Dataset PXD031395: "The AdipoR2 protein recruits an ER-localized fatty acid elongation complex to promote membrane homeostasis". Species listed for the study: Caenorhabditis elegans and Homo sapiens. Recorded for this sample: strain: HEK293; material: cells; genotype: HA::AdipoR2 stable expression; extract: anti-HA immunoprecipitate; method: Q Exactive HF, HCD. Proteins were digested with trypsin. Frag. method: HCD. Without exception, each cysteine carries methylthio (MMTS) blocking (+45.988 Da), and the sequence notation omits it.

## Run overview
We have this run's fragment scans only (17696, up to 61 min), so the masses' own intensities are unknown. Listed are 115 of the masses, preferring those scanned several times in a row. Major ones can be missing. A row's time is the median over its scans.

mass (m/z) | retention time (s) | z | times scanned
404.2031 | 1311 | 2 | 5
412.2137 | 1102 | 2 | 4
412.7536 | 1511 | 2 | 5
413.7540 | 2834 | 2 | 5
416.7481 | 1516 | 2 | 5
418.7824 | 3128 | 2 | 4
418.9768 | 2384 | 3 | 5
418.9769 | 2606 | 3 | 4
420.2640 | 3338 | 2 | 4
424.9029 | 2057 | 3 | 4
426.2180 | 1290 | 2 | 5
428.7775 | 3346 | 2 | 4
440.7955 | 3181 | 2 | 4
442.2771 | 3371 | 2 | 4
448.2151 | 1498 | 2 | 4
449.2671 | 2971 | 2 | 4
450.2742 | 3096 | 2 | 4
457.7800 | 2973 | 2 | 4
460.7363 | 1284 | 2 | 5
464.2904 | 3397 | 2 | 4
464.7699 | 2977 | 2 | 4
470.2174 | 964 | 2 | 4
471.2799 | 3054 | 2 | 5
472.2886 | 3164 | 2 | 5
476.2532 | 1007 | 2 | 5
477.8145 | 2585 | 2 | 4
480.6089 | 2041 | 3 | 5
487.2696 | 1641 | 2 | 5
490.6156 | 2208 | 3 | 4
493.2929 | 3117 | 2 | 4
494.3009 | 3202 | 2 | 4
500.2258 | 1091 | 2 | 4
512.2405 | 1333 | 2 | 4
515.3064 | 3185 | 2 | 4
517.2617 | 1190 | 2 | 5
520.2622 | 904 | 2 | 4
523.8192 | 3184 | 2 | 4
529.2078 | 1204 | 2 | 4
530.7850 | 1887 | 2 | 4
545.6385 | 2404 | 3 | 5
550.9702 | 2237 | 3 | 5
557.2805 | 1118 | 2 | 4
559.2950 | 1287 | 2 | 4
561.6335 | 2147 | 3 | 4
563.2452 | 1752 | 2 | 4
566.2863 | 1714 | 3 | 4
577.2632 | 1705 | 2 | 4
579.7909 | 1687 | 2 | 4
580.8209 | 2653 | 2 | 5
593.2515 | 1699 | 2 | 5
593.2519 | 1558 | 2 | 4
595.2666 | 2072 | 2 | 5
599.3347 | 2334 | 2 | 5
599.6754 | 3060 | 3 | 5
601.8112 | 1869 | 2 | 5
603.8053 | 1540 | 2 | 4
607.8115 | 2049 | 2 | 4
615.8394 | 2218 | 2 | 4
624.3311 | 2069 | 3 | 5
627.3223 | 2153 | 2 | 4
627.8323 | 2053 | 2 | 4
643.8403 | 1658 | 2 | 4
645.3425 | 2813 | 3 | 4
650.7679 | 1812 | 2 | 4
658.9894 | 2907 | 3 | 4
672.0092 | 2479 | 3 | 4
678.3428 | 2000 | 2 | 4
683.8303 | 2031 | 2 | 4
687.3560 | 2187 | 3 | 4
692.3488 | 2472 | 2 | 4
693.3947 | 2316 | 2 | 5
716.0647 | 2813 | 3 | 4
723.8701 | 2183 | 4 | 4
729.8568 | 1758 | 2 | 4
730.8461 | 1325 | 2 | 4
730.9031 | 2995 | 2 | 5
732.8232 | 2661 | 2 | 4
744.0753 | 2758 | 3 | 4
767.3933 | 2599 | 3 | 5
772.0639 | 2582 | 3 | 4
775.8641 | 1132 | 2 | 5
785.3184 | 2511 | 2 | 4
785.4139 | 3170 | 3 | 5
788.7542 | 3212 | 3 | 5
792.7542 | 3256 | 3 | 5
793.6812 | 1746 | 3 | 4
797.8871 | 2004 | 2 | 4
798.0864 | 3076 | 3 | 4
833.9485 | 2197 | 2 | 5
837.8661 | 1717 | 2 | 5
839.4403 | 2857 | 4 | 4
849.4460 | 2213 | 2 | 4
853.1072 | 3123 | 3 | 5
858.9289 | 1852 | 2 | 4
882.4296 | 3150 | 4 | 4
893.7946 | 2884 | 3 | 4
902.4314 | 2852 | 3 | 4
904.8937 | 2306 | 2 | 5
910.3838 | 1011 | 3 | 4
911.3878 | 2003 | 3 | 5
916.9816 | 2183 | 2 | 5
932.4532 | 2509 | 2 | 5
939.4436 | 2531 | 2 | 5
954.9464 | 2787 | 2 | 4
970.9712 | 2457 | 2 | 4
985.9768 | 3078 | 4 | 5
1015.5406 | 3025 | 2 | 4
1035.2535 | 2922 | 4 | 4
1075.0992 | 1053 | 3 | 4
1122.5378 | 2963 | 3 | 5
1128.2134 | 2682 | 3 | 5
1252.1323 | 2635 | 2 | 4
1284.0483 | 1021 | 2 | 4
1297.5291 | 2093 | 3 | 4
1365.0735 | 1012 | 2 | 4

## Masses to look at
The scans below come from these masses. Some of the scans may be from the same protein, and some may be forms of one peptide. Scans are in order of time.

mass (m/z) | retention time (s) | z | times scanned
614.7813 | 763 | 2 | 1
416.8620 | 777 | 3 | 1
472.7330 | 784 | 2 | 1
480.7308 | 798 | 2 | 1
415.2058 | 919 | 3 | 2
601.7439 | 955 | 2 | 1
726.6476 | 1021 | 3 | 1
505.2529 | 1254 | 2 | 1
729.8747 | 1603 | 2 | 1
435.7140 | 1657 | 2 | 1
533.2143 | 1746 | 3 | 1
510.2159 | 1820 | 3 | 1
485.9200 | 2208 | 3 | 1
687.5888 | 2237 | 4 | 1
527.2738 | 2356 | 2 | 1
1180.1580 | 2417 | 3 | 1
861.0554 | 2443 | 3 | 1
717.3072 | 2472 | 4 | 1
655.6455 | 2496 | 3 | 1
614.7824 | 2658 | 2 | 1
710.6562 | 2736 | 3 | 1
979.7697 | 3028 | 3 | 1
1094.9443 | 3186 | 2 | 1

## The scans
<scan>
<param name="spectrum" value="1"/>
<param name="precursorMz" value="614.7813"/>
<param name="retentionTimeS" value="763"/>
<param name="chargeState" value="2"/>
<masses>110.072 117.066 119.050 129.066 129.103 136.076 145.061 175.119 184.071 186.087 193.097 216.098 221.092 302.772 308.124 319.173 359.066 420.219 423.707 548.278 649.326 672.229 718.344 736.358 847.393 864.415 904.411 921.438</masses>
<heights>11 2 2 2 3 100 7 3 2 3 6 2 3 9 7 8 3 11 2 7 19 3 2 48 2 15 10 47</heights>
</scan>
Matches: {"SGYGQSTQTGSR": "99%"}
From: Filaggrin-2 (FLG2, Q5D862), a common contaminant
Fragment annotation:
mz,ion
117.066,a2
136.076,Y immonium
145.061,b2
175.119,y1
186.087,internal GQ
193.097,internal GY-CO
216.098,internal QS
221.092,internal GY
308.124,b3
319.173,y3
420.219,y4
423.707,y8-H2O²⁺
548.278,y5
649.326,y6
718.344,y7-H2O
736.358,y7
847.393,y8-NH3
864.415,y8
904.411,y9-NH3
921.438,y9

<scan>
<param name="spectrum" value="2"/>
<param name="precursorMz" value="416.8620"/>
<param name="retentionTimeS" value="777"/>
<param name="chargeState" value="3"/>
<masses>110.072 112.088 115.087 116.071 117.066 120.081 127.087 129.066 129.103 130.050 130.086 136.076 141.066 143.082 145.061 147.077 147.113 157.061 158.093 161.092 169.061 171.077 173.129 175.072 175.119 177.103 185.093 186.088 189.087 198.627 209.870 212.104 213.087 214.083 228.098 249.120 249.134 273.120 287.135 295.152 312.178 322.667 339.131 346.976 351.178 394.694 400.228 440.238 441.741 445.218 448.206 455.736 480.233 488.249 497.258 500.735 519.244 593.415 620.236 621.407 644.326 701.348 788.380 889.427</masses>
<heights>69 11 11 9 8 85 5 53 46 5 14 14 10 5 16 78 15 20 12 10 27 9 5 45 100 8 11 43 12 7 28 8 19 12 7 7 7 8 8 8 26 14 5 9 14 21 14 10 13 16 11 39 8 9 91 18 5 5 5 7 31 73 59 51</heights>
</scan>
Matches: {"SSGQTSGFGQHR": "99%"}
From: Filaggrin-2 (FLG2, Q5D862), a common contaminant
Fragment annotation:
mz,ion
110.072,H immonium
112.088,R-NH3 immonium
117.066,internal SG-CO
120.081,F immonium
145.061,internal SG
147.077,a2
157.061,b2-H2O
158.093,y1-NH3
161.092,internal TS-CO
171.077,internal TS-H2O
175.072,b2
175.119,y1
186.088,internal GQ
189.087,internal TS
214.083,b3-H2O
249.134,y4²⁺
273.120,internal SGQ
287.135,internal GQT
295.152,y2-NH3
312.178,y2
322.667,y5²⁺
351.178,y6²⁺
394.694,y7²⁺
440.238,y3
445.218,y8²⁺
480.233,y4-NH3
497.258,y4
500.735,y9-NH3²⁺
644.326,y5
701.348,y6
788.380,y7
889.427,y8

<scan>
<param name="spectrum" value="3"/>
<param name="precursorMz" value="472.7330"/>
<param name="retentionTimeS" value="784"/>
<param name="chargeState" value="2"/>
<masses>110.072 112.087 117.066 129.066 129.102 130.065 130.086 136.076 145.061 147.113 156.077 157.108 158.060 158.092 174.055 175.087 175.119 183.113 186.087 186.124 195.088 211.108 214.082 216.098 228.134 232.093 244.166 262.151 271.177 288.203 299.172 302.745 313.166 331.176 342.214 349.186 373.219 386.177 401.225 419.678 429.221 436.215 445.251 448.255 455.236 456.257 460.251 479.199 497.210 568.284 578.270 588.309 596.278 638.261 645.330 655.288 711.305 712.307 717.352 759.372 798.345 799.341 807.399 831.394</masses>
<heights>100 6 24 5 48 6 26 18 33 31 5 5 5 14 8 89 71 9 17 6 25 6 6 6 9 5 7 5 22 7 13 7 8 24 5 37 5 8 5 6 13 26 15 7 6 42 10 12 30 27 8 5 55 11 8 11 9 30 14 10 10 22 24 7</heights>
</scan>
Matches: {"HGSSQVW[+15.9949]K": "90%"}
From: Filaggrin-2 (FLG2, Q5D862), a common contaminant
Fragment annotation:
mz,ion
110.072,H immonium
129.102,y1-H2O
130.086,y1-NH3
147.113,y1
195.088,b2
214.082,internal GSS-H2O
232.093,internal GSS
331.176,y2-H2O
349.186,y2
448.255,y3
479.199,b5-H2O
497.210,b5
568.284,a6
578.270,b6-H2O
596.278,b6
645.330,y5-H2O
798.345,b7
807.399,y7

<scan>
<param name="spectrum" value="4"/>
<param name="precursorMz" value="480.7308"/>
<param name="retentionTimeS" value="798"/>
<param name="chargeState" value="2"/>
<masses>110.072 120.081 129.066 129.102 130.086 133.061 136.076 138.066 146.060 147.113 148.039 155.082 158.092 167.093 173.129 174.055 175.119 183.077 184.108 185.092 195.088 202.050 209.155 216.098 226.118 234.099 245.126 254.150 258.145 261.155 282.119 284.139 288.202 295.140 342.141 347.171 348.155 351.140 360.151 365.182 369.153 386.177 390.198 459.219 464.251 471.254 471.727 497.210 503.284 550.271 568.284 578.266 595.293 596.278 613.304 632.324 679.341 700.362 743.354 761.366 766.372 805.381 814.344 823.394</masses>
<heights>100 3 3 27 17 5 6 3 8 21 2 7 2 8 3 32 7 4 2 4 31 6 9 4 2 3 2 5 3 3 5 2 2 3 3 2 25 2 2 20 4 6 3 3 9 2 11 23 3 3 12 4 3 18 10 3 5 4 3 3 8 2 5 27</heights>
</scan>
Compared with scan 3, this peptide measures about 16.00 Da heavier. The peaks in common include scan 3's b2, b5, b6 and y1. Shifted by that mass: scan 3's b7 to 814.344, y2 to 365.182, y3 to 464.251, y7 to 823.394.
Matches: {"HGSSQVW[+31.9898]K": "90%"}
From: Filaggrin-2 (FLG2, Q5D862), a common contaminant
Fragment annotation:
mz,ion
110.072,H immonium
129.102,y1-H2O
130.086,y1-NH3
147.113,y1
167.093,a2
195.088,b2
216.098,internal SQ
282.119,b3
347.171,y2-H2O
348.155,y2-NH3
351.140,b4-H2O
360.151,internal GSSQ
365.182,y2
369.153,b4
464.251,y3
471.727,p-H2O²⁺
497.210,b5
568.284,a6
578.266,b6-H2O
596.278,b6
679.341,y5
766.372,y6
805.381,y7-H2O
814.344,b7
823.394,y7

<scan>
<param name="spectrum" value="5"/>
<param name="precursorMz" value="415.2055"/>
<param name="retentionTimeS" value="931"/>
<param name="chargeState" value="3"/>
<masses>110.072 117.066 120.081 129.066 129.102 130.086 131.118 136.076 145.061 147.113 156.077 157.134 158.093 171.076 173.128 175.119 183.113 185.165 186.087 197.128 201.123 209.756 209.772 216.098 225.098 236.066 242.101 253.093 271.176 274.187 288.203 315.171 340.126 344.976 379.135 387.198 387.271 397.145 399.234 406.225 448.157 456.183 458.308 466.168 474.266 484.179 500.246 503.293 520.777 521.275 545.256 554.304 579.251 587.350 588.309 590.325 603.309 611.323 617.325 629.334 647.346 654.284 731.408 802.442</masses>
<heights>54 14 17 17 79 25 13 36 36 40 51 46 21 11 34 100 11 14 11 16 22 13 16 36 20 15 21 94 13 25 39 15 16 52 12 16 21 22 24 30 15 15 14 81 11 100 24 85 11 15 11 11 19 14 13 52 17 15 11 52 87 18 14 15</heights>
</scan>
Matches: {"DHSGSLGSSQLR": "99%"}
From: Calpain small subunit 2 (CAPNS2, Q96L46)
Fragment annotation:
mz,ion
110.072,H immonium
117.066,internal SG-CO
145.061,internal SG
158.093,y1-NH3
173.128,internal SL-CO
175.119,y1
183.113,internal SL-H2O
201.123,internal SL
216.098,internal SQ
225.098,a2
253.093,b2
271.176,y2-NH3
288.203,y2
315.171,y6-H2O²⁺
340.126,b3
379.135,b4-H2O
397.145,b4
399.234,y3-NH3
456.183,a5
466.168,b5-H2O
484.179,b5
503.293,y4
579.251,b6-H2O
590.325,y5
629.334,y6-H2O
647.346,y6
654.284,b7

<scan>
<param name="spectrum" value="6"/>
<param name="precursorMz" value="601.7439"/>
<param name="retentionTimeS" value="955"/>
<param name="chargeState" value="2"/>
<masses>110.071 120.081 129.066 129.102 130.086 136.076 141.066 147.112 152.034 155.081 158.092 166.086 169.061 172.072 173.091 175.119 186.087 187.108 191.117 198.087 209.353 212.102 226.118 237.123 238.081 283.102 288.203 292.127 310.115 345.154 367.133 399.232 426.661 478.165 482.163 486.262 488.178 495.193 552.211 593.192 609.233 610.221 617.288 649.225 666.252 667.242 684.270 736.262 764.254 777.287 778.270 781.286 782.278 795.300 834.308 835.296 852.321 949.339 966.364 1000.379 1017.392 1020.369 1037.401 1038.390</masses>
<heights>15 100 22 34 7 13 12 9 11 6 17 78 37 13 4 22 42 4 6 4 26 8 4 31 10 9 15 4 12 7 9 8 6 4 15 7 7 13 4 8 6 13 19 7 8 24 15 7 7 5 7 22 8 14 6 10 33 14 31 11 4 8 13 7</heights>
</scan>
Matches: {"GQDGHGDQGNAF": "99%"}
From: Keratinocyte proline-rich protein (KPRP, Q5T749) (or a close relative), a common contaminant
Fragment annotation:
mz,ion
110.071,H immonium
120.081,F immonium
158.092,a2
166.086,y1
169.061,b2-NH3
172.072,internal GN
186.087,b2
237.123,y2
283.102,b3-H2O
310.115,internal DGH
367.133,internal DGHG
426.661,b9²⁺
478.165,b5-NH3
495.193,b5
552.211,b6
649.225,b7-H2O
667.242,b7
777.287,b8-H2O
778.270,b8-NH3
795.300,b8
834.308,b9-H2O
835.296,b9-NH3
852.321,b9
949.339,b10-NH3
966.364,b10
1000.379,y10-NH3
1017.392,y10
1020.369,b11-NH3
1037.401,b11

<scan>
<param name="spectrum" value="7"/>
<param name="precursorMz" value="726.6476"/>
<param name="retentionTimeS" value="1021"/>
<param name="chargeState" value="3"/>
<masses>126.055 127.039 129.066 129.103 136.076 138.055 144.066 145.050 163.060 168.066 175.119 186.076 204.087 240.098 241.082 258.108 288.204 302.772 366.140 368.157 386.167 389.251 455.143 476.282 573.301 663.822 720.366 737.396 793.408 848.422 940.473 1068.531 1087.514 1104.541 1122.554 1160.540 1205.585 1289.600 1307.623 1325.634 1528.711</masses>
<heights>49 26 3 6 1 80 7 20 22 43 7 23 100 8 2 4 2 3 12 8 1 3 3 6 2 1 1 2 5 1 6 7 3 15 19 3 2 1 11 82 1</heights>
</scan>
Matches: {"EQQFN[+1054.3700]STIR selected as M+1": "90%"}
Fragment annotation:
mz,ion
138.055,oxonium HexNAc fragment
144.066,oxonium HexNAc fragment
168.066,oxonium HexNAc-2H2O
175.119,y1
186.076,oxonium HexNAc-H2O
204.087,oxonium HexNAc
240.098,b2-H2O
241.082,b2-NH3
258.108,b2
288.204,y2
366.140,oxonium HexHexNAc
368.157,b3-H2O
386.167,b3
389.251,y3
476.282,y4
573.301,y5-NH3
720.366,y6-NH3
737.396,y6
848.422,y7-NH3
1122.554,Y0
1325.634,Y1
1528.711,Y2

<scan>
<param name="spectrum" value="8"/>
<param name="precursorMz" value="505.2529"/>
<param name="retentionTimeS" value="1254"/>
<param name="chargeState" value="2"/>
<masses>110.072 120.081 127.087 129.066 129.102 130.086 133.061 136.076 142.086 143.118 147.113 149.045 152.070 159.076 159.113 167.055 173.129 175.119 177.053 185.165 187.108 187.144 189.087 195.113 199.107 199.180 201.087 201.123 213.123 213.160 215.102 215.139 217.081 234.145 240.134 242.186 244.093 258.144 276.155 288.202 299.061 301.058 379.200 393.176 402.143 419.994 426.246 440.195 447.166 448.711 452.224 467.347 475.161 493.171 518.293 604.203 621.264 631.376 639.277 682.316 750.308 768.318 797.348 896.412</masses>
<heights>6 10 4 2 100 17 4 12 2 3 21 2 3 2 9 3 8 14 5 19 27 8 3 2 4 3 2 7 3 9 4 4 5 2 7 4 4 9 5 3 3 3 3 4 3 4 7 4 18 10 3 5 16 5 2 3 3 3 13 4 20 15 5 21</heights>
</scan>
Matches: no confident match

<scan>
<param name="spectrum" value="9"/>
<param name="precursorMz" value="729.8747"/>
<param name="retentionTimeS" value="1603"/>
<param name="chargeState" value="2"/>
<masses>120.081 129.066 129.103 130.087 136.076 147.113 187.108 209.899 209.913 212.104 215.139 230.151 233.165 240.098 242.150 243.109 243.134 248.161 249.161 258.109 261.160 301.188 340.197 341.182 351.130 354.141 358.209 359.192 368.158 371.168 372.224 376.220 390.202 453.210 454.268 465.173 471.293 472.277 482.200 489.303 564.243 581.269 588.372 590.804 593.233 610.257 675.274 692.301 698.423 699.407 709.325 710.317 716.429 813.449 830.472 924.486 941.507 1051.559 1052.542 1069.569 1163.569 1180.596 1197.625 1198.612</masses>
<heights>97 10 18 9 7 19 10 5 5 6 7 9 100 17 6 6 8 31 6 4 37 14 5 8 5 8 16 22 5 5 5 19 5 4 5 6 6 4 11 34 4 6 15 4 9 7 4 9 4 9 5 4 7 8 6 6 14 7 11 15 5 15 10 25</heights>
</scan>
Matches: {"QELHM[+15.9949]FSVIPNK": "80%"}
From: Carbohydrate sulfotransferase 15 (CHST15, Q7LFX5), if the peptide is right
Fragment annotation:
mz,ion
120.081,F immonium
129.103,y1-H2O
130.087,y1-NH3
147.113,y1
240.098,b2-H2O
258.109,b2
340.197,y3-H2O
341.182,y3-NH3
358.209,y3
454.268,y4-NH3
471.293,y4

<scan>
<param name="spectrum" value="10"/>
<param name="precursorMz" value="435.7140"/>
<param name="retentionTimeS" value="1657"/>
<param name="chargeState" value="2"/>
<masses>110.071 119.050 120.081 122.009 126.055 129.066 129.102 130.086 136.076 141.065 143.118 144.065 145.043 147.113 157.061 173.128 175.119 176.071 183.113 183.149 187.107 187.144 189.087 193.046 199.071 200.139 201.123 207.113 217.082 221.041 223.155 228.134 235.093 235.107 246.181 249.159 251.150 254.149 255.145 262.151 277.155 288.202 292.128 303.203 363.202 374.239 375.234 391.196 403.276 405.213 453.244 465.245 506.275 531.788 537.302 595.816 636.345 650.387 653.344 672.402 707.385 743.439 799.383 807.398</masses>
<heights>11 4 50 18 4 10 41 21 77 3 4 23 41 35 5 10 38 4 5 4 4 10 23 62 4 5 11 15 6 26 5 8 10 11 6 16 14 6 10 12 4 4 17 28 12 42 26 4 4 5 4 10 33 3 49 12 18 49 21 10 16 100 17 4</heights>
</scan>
Matches: {"ACLYAGVK": "99%"}
From: Glutamine synthetase (GLUL, P15104)
Fragment annotation:
mz,ion
129.102,y1-H2O
130.086,y1-NH3
136.076,Y immonium
147.113,y1
193.046,a2
221.041,b2
228.134,internal AGV
246.181,y2
292.128,internal YAG
303.203,y3
374.239,y4
391.196,internal YAGV
405.213,internal LYAG
537.302,y5
650.387,y6
799.383,y7

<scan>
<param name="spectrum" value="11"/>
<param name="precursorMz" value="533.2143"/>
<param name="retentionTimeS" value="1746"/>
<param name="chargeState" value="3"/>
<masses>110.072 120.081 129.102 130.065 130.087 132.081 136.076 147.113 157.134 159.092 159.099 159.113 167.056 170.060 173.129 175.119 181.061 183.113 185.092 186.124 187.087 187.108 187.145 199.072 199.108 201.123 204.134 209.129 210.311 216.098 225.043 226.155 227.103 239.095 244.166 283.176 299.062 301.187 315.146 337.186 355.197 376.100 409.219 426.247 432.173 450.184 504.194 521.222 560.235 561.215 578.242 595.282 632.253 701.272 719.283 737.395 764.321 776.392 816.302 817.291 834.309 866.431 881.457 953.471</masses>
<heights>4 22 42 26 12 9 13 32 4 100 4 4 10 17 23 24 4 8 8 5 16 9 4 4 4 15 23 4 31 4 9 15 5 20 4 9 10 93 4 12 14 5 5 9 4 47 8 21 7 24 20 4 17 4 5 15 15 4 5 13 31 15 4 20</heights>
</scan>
Matches: {"KPECQSDWQCPGK": "99%"}
From: Antileukoproteinase (SLPI, P03973)
Fragment annotation:
mz,ion
129.102,y1-H2O
130.087,y1-NH3
147.113,y1
159.092,W immonium
186.124,y2-H2O
187.108,y2-NH3
199.108,internal PE-CO
204.134,y2
209.129,b2-NH3
216.098,internal QS
226.155,b2
227.103,internal PE
283.176,y3-H2O
301.187,y3
315.146,internal WQ
337.186,b3-H2O
355.197,b3
376.100,internal PEC
432.173,y4-H2O
450.184,y4
504.194,b4
561.215,y5-NH3
578.242,y5
632.253,b5
701.272,b6-H2O
719.283,b6
764.321,y6
816.302,b7-H2O
817.291,b7-NH3
834.309,b7

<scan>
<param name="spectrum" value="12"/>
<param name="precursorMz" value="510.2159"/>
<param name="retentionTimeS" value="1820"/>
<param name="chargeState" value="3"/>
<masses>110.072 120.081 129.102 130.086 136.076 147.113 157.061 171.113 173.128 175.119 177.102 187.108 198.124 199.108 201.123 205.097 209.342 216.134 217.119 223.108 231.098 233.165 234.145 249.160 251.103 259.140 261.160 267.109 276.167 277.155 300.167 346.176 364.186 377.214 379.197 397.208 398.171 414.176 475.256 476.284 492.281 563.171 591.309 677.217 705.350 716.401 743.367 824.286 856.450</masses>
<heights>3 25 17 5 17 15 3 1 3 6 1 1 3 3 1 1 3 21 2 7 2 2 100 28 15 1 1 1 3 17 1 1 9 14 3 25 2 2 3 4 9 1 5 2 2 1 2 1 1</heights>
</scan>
Matches: {"FEHCNFNDVTTR": "99%"}
From: CD59 glycoprotein (CD59, P13987)
Fragment annotation:
mz,ion
110.072,H immonium
120.081,F immonium
175.119,y1
259.140,y2-NH3
276.167,y2
377.214,y3
414.176,b3
476.284,y4
563.171,b4
591.309,y5
677.217,b5
705.350,y6
824.286,b6

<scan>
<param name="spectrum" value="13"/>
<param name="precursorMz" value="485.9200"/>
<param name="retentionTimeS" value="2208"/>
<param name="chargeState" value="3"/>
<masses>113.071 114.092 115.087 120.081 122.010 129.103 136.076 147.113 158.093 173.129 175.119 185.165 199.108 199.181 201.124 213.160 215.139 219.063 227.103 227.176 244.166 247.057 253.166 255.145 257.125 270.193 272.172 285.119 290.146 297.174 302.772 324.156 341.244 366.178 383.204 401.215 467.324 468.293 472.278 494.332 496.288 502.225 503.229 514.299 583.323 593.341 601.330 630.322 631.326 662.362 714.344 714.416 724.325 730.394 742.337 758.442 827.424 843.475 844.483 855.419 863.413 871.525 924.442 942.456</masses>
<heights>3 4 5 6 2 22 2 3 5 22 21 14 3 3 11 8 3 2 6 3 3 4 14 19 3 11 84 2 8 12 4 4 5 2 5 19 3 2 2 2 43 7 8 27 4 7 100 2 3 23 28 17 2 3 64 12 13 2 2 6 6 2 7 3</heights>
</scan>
Matches: {"LRPEPCISLEPR": "99%"}
From: Keratinocyte proline-rich protein (KPRP, Q5T749) (or a close relative), a common contaminant
Fragment annotation:
mz,ion
158.093,y1-NH3
173.129,internal IS-CO
175.119,y1
199.108,internal PE-CO
201.124,internal IS
219.063,internal PC-CO
227.103,internal PE
247.057,internal PC
253.166,b2-NH3
255.145,y2-NH3
270.193,b2
272.172,y2
297.174,b5²⁺
324.156,internal PEP
383.204,y3-H2O
401.215,y3
468.293,a4
496.288,b4
514.299,y4
583.323,y5-H2O
593.341,b5
601.330,y5
714.344,a6
714.416,y6
724.325,b6-H2O
742.337,b6
827.424,a7
855.419,b7
863.413,y7
924.442,b8-H2O
942.456,b8

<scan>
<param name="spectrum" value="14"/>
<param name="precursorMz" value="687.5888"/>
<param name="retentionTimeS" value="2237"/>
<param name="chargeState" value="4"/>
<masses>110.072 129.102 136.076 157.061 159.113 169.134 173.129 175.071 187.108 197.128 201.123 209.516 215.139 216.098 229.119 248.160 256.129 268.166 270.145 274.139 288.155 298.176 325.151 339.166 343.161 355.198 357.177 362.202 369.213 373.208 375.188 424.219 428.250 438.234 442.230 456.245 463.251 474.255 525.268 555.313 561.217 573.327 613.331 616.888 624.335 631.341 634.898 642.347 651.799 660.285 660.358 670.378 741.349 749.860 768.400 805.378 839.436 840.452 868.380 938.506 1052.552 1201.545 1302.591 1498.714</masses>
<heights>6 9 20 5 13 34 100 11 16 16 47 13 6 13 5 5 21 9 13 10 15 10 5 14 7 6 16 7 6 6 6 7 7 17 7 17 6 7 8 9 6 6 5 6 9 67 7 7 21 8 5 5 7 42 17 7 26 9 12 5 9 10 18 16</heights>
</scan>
Matches: {"SLSSVVSVTSSSQPVTCNVAHPATNTK": "99%"}
Fragment annotation:
mz,ion
110.072,H immonium
129.102,y1-H2O
157.061,internal SS-H2O
159.113,internal SV-CO
169.134,internal PV-CO
173.129,a2
175.071,internal SS
187.108,internal SV
197.128,internal PV
201.123,b2
216.098,internal SQ
248.160,y2
256.129,internal SSV-H2O
270.145,b3-H2O
274.139,internal SSV
288.155,b3
298.176,internal PVT
357.177,b4-H2O
362.202,y3
373.208,internal SSVV
375.188,b4
456.245,b5-H2O
463.251,y4
474.255,b5
555.313,b6-H2O
561.217,internal PVTCN
573.327,b6
613.331,y6-H2O
631.341,y6
642.347,b7-H2O
651.799,y12²⁺
660.285,internal PVTCNV
660.358,b7
741.349,y14-NH3²⁺
749.860,y14²⁺
768.400,y7
805.378,y15-NH3²⁺
839.436,y8
938.506,y9
1052.552,y10
1201.545,y11
1302.591,y12
1498.714,y14

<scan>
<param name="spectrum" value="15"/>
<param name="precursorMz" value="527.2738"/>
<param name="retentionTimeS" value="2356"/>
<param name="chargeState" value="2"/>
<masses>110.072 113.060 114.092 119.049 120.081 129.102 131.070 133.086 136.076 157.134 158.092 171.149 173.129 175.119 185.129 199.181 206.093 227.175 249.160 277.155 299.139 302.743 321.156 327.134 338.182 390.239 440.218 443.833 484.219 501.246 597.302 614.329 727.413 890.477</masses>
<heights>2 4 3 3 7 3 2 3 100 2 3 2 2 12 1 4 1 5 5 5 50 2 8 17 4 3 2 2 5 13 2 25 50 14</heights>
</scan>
Matches: {"YYLLYYR": "99%"}
From: Protein-L-isoaspartate O-methyltransferase domain-containing protein 2 (PCMTD2, Q9NV79)
Fragment annotation:
mz,ion
136.076,Y immonium
158.092,y1-NH3
175.119,y1
199.181,internal LL-CO
227.175,internal LL
249.160,internal YL-CO
277.155,internal YL
299.139,a2
321.156,y2-NH3
327.134,b2
338.182,y2
390.239,internal YLL
440.218,b3
484.219,y3-NH3
501.246,y3
597.302,y4-NH3
614.329,y4
727.413,y5
890.477,y6

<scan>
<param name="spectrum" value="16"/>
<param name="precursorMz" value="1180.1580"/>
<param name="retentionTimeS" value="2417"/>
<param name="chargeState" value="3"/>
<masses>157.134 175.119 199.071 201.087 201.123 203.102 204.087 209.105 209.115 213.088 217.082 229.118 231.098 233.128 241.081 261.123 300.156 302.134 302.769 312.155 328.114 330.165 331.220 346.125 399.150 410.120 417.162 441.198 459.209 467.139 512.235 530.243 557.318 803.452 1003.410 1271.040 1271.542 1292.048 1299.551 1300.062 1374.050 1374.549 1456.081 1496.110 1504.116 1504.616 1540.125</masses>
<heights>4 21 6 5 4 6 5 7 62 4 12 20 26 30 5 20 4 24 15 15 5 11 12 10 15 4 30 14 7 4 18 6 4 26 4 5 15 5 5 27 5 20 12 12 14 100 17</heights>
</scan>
Matches: {"LDTEAPYCGPSSYN[+0.9840]QGQESGAGCGPGDVFPERR selected as M+1": "50%", "LDTEAPYCGPSSYNQGQ[+0.9840]ESGAGCGPGDVFPERR selected as M+1": "15%", "LDTEAPYCGPSSYNQ[+0.9840]GQESGAGCGPGDVFPERR selected as M+1": "15%"}
From: Keratinocyte proline-rich protein (KPRP, Q5T749) (or a close relative), a common contaminant
Fragment annotation for the first candidate:
mz,ion
175.119,y1
199.071,internal DT-H2O
201.087,internal EA
201.123,a2
203.102,internal TE-CO
213.088,internal TE-H2O
217.082,internal DT
229.118,b2
231.098,internal TE
233.128,internal PY-CO
261.123,internal PY
302.134,internal TEA
312.155,b3-H2O
328.114,internal DTE-H2O
330.165,b3
331.220,y2
346.125,internal DTE
410.120,internal PYC
417.162,internal DTEA
441.198,b4-H2O
459.209,b4
467.139,internal PYCG
512.235,b5-H2O
530.243,b5
557.318,y4
803.452,y6
1271.542,y24²⁺
1300.062,y25²⁺
1374.549,y26²⁺
1456.081,y27²⁺
1504.616,y28²⁺
1540.125,y29²⁺

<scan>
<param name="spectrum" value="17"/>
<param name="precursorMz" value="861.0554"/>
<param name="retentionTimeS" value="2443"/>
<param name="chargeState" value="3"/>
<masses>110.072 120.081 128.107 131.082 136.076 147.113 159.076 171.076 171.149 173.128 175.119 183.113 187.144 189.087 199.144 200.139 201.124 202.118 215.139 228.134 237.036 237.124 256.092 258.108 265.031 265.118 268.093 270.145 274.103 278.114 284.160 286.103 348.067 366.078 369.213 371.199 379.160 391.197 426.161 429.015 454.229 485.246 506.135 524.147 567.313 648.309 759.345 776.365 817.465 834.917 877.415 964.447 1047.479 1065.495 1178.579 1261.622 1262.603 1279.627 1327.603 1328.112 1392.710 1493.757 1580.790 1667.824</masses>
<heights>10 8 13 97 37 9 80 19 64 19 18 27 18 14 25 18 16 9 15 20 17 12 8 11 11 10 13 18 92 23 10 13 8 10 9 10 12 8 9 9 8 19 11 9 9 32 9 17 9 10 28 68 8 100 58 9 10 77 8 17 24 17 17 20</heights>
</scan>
Matches: {"SADCTYNLSSTLTLTSTQYNSHK": "99%"}
Fragment annotation:
mz,ion
110.072,H immonium
131.082,a2
136.076,Y immonium
147.113,y1
159.076,b2
171.076,internal ST-H2O
173.128,internal LS-CO
183.113,internal LS-H2O
187.144,internal TL-CO
189.087,internal ST
200.139,internal NL-CO
201.124,internal LS
215.139,internal TL
228.134,internal NL
237.036,internal DC-CO
237.124,internal TY-CO
256.092,b3-H2O
265.031,internal DC
265.118,internal TY
274.103,b3
278.114,internal YN
348.067,internal DCT-H2O
366.078,internal DCT
371.199,y3
379.160,internal TYN
391.197,internal YNL
485.246,y4
506.135,b5-H2O
524.147,b5
648.309,y5
759.345,y6-NH3
776.365,y6
877.415,y7
964.447,y8
1047.479,y9-H2O
1065.495,y9
1178.579,y10
1261.622,y11-H2O
1262.603,y11-NH3
1279.627,y11
1392.710,y12
1493.757,y13
1580.790,y14
1667.824,y15

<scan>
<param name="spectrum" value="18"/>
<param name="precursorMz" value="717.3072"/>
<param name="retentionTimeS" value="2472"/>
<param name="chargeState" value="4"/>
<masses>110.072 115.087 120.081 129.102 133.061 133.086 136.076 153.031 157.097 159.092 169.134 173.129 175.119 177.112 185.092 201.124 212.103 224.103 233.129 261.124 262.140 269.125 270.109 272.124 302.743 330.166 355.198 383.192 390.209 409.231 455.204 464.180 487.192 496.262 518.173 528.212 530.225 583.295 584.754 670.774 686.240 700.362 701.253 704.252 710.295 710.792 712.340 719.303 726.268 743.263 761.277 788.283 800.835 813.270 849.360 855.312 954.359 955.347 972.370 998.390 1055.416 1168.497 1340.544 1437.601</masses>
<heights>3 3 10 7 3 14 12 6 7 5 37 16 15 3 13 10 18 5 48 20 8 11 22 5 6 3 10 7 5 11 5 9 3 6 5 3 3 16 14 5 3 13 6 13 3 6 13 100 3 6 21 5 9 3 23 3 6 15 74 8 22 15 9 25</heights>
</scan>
Matches: {"SPSPCWGPNPVPYPGDLGCHESSPHR selected as M+1": "98%"}
From: Keratinocyte proline-rich protein (KPRP, Q5T749) (or a close relative), a common contaminant
Fragment annotation:
mz,ion
110.072,H immonium
136.076,Y immonium
157.097,a2
159.092,W immonium
175.119,y1
185.092,b2
212.103,internal PN
233.129,internal PY-CO
261.124,internal PY
269.125,internal GPN
270.109,internal PGD
272.124,b3
383.192,internal PGDL
409.231,y3
455.204,internal WGPN
496.262,y4
518.173,b5
528.212,y9²⁺
530.225,internal PYPGD
583.295,y5
584.754,y10²⁺
670.774,y12²⁺
686.240,b6-H2O
701.253,internal PCWGPN
704.252,b6
710.295,y13-H2O²⁺
710.792,y13-NH3²⁺
712.340,y6
719.303,y13²⁺
743.263,b7-H2O
761.277,b7
800.835,y14²⁺
849.360,y15²⁺
954.359,b9-H2O
955.347,b9-NH3
972.370,b9
998.390,y8
1055.416,y9
1168.497,b11
1340.544,y12
1437.601,y13

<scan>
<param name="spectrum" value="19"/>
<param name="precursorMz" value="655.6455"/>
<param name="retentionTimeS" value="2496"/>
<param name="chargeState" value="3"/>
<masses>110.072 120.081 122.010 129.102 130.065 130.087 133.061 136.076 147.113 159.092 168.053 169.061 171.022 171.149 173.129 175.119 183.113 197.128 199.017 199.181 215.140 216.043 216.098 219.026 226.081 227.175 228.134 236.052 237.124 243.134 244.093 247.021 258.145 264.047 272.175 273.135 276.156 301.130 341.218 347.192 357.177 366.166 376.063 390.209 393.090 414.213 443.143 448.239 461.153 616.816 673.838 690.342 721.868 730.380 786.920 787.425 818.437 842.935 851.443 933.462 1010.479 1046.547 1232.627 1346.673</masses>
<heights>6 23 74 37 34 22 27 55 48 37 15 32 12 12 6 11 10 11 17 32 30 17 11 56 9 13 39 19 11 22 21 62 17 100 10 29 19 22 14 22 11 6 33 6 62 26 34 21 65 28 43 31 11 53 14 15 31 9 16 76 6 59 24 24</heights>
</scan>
Matches: {"CNEIINWLDKNQTAEK": "99%"}
From: Heat shock cognate 71 kDa protein (HSPA8, P11142)
Fragment annotation:
mz,ion
122.010,a1
129.102,y1-H2O
130.087,y1-NH3
147.113,y1
159.092,W immonium
199.181,internal II-CO
215.140,internal EI-CO
216.098,internal NE-CO
226.081,internal NE-H2O
227.175,internal II
228.134,internal IN
236.052,a2
243.134,internal EI
244.093,internal NE
247.021,b2-NH3
258.145,y2-H2O
264.047,b2
273.135,internal NW-CO
276.156,y2
301.130,internal NW
341.218,internal IIN
347.192,y3
357.177,internal NEI
376.063,b3-NH3
393.090,b3
414.213,internal INW
448.239,y4
616.816,y10²⁺
673.838,y11²⁺
690.342,y6
721.868,y12-NH3²⁺
730.380,y12²⁺
786.920,y13²⁺
787.425,y13²⁺ 13C
818.437,y7
842.935,y14-NH3²⁺
851.443,y14²⁺
933.462,y8
1046.547,y9
1232.627,y10
1346.673,y11

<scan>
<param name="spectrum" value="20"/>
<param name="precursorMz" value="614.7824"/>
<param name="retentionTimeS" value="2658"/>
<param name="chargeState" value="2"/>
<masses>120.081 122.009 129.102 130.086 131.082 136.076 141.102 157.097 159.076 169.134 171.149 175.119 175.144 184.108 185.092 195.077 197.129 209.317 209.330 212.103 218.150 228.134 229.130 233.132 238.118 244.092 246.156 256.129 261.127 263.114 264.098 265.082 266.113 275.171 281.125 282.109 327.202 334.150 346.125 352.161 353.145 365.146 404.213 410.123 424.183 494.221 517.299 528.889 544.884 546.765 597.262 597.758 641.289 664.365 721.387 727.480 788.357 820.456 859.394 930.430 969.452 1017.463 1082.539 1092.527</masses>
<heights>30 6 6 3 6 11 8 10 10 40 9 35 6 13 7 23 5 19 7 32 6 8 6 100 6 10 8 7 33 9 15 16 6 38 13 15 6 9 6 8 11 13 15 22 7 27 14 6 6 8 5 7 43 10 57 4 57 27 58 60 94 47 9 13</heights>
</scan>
Matches: {"NPSAAFFCVAR": "99%"}
From: Gamma-glutamylcyclotransferase (GGCT, O75223)
Fragment annotation:
mz,ion
120.081,F immonium
131.082,internal SA-CO
157.097,internal PS-CO
159.076,internal SA
175.119,y1
184.108,a2
185.092,internal PS
195.077,b2-NH3
212.103,b2
229.130,y2-NH3
238.118,internal PSA-H2O
246.156,y2
256.129,internal PSA
281.125,b3-H2O
282.109,b3-NH3
352.161,b4-H2O
353.145,b4-NH3
424.183,b5-NH3
494.221,y4
641.289,y5
788.357,y6
859.394,y7
930.430,y8
1017.463,y9

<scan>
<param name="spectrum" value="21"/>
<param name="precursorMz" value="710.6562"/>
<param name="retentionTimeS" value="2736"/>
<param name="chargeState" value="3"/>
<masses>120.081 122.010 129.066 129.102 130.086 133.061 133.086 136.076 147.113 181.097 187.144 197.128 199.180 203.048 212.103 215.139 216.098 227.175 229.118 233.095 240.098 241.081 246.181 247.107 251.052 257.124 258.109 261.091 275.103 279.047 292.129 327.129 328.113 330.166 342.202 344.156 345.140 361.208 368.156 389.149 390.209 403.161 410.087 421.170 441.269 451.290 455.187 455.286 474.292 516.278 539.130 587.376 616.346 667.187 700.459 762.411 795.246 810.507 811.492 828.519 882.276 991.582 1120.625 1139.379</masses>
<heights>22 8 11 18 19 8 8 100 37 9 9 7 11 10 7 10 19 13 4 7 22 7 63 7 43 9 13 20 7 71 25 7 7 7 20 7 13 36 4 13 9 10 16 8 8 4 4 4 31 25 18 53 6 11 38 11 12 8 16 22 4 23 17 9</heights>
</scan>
Matches: {"CEMEQQSQEYQILLDVK": "99%"}
From: Keratin, type I cytoskeletal 16 (KRT16, P08779) (or a close relative), a common contaminant
Fragment annotation:
mz,ion
122.010,a1
129.102,y1-H2O
130.086,y1-NH3
136.076,Y immonium
147.113,y1
199.180,internal IL-CO
216.098,internal QS
227.175,internal IL
229.118,internal LD
233.095,internal EM-CO
240.098,internal EQ-H2O
246.181,y2
251.052,a2
257.124,internal QQ
258.109,internal EQ
261.091,internal EM
279.047,b2
292.129,internal YQ
327.129,internal SQE-H2O
342.202,internal LLD
344.156,internal QQS
345.140,internal SQE
361.208,y3
389.149,internal MEQ
403.161,internal QEY-H2O
410.087,b3
421.170,internal QEY
441.269,internal LLDV
455.286,internal ILLD
474.292,y4
539.130,b4
587.376,y5
667.187,b5
700.459,y6
795.246,b6
810.507,y7-H2O
811.492,y7-NH3
828.519,y7
882.276,b7
991.582,y8
1120.625,y9
1139.379,b9

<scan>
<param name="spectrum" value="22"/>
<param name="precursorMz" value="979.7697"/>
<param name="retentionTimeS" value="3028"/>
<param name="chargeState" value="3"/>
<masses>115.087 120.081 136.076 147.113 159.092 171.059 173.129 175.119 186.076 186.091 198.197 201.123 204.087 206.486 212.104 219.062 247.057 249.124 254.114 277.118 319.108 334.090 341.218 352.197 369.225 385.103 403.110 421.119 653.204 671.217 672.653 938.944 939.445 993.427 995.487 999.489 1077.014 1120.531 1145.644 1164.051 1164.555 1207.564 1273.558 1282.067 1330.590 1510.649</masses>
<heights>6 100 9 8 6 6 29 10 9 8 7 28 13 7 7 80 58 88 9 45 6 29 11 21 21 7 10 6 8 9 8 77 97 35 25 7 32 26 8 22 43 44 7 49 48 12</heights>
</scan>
Matches: {"FEPCSSSYLPLRPSEGFPNYCTPPR selected as M+1": "99%"}
From: Keratinocyte proline-rich protein (KPRP, Q5T749) (or a close relative), a common contaminant
Fragment annotation:
mz,ion
120.081,F immonium
136.076,Y immonium
175.119,y1
212.104,internal PN
219.062,internal PC-CO
247.057,internal PC
249.124,a2
277.118,b2
334.090,internal PCS
352.197,y3-NH3
369.225,y3
421.119,internal PCSS
671.217,internal PCSSSY
938.944,y16²⁺
939.445,y16²⁺ 13C
993.427,y8
995.487,y17²⁺
1077.014,y18²⁺
1120.531,y19²⁺
1164.051,y20²⁺
1164.555,y20²⁺ 13C
1207.564,y21²⁺
1273.558,y22-NH3²⁺
1282.067,y22²⁺
1330.590,y23²⁺
1510.649,y13

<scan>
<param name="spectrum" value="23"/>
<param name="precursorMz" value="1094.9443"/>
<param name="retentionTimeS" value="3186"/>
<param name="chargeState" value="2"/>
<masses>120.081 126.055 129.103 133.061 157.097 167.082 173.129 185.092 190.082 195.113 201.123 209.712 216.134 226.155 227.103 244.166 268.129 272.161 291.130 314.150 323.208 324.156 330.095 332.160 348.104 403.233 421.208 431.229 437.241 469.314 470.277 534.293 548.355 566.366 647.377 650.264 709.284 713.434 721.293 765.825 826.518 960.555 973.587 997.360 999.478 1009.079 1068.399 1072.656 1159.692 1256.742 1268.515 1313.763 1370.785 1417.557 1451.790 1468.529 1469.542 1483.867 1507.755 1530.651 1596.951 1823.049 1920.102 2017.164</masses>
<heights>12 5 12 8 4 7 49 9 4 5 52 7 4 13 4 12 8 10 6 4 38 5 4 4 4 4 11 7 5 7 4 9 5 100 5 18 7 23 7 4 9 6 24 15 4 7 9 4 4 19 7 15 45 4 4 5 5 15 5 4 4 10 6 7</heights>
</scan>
Matches: {"TSDSFDKFDFCEPSFVTGN": "50%"}
From: Protein-L-isoaspartate O-methyltransferase domain-containing protein 2 (PCMTD2, Q9NV79), if the peptide is right
Fragment annotation:
mz,ion
120.081,F immonium
133.061,y1
190.082,y2
291.130,y3
1468.529,b12
1469.542,b12 13C

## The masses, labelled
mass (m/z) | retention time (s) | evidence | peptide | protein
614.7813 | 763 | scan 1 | SGYGQSTQTGSR | FLG2, a contaminant
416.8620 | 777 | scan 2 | SSGQTSGFGQHR | FLG2, a contaminant
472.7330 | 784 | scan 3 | HGSSQVW[+15.9949]K | FLG2, a contaminant
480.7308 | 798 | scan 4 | HGSSQVW[+31.9898]K | FLG2, a contaminant
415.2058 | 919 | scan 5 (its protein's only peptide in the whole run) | DHSGSLGSSQLR | CAPNS2 (rests on one peptide)
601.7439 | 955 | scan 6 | GQDGHGDQGNAF | KPRP (or a close relative), a contaminant
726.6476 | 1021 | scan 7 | EQQFN[+1054.3700]STIR selected as M+1 | -
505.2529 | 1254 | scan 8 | unlabelled | -
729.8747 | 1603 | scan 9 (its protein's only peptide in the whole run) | QELHM[+15.9949]FSVIPNK (uncertain) | CHST15, if the peptide is right (rests on one peptide)
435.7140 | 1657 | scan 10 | ACLYAGVK | GLUL
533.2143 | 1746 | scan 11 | KPECQSDWQCPGK | SLPI
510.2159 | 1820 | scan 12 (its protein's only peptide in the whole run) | FEHCNFNDVTTR | CD59 (rests on one peptide)
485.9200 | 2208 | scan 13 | LRPEPCISLEPR | KPRP (or a close relative), a contaminant
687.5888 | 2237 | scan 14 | SLSSVVSVTSSSQPVTCNVAHPATNTK | -
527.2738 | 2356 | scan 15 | YYLLYYR | PCMTD2
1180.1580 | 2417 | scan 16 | LDTEAPYCGPSSYN[+0.9840]QGQESGAGCGPGDVFPERR selected as M+1 (uncertain) | KPRP (or a close relative), a contaminant
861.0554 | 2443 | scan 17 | SADCTYNLSSTLTLTSTQYNSHK | -
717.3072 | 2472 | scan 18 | SPSPCWGPNPVPYPGDLGCHESSPHR selected as M+1 | KPRP (or a close relative), a contaminant
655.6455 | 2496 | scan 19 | CNEIINWLDKNQTAEK | HSPA8
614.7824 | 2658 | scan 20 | NPSAAFFCVAR | GGCT
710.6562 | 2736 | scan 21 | CEMEQQSQEYQILLDVK | KRT16 (or a close relative), a contaminant
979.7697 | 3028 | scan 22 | FEPCSSSYLPLRPSEGFPNYCTPPR selected as M+1 | KPRP (or a close relative), a contaminant
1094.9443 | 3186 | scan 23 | TSDSFDKFDFCEPSFVTGN (uncertain) | PCMTD2, if the peptide is right

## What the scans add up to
- Scans 1, 2, 3 and 4: 3 peptides of Filaggrin-2 (FLG2, Q5D862), a common contaminant. These scans cover residues 864-875, 2310-2321 and 2338-2345 of its 2391 residues.
- Scans 6, 13, 16, 18 and 22: 5 peptides of Keratinocyte proline-rich protein (KPRP, Q5T749), a common contaminant. These scans cover residues 275-299, 408-419 and 497-567 of its 579 residues.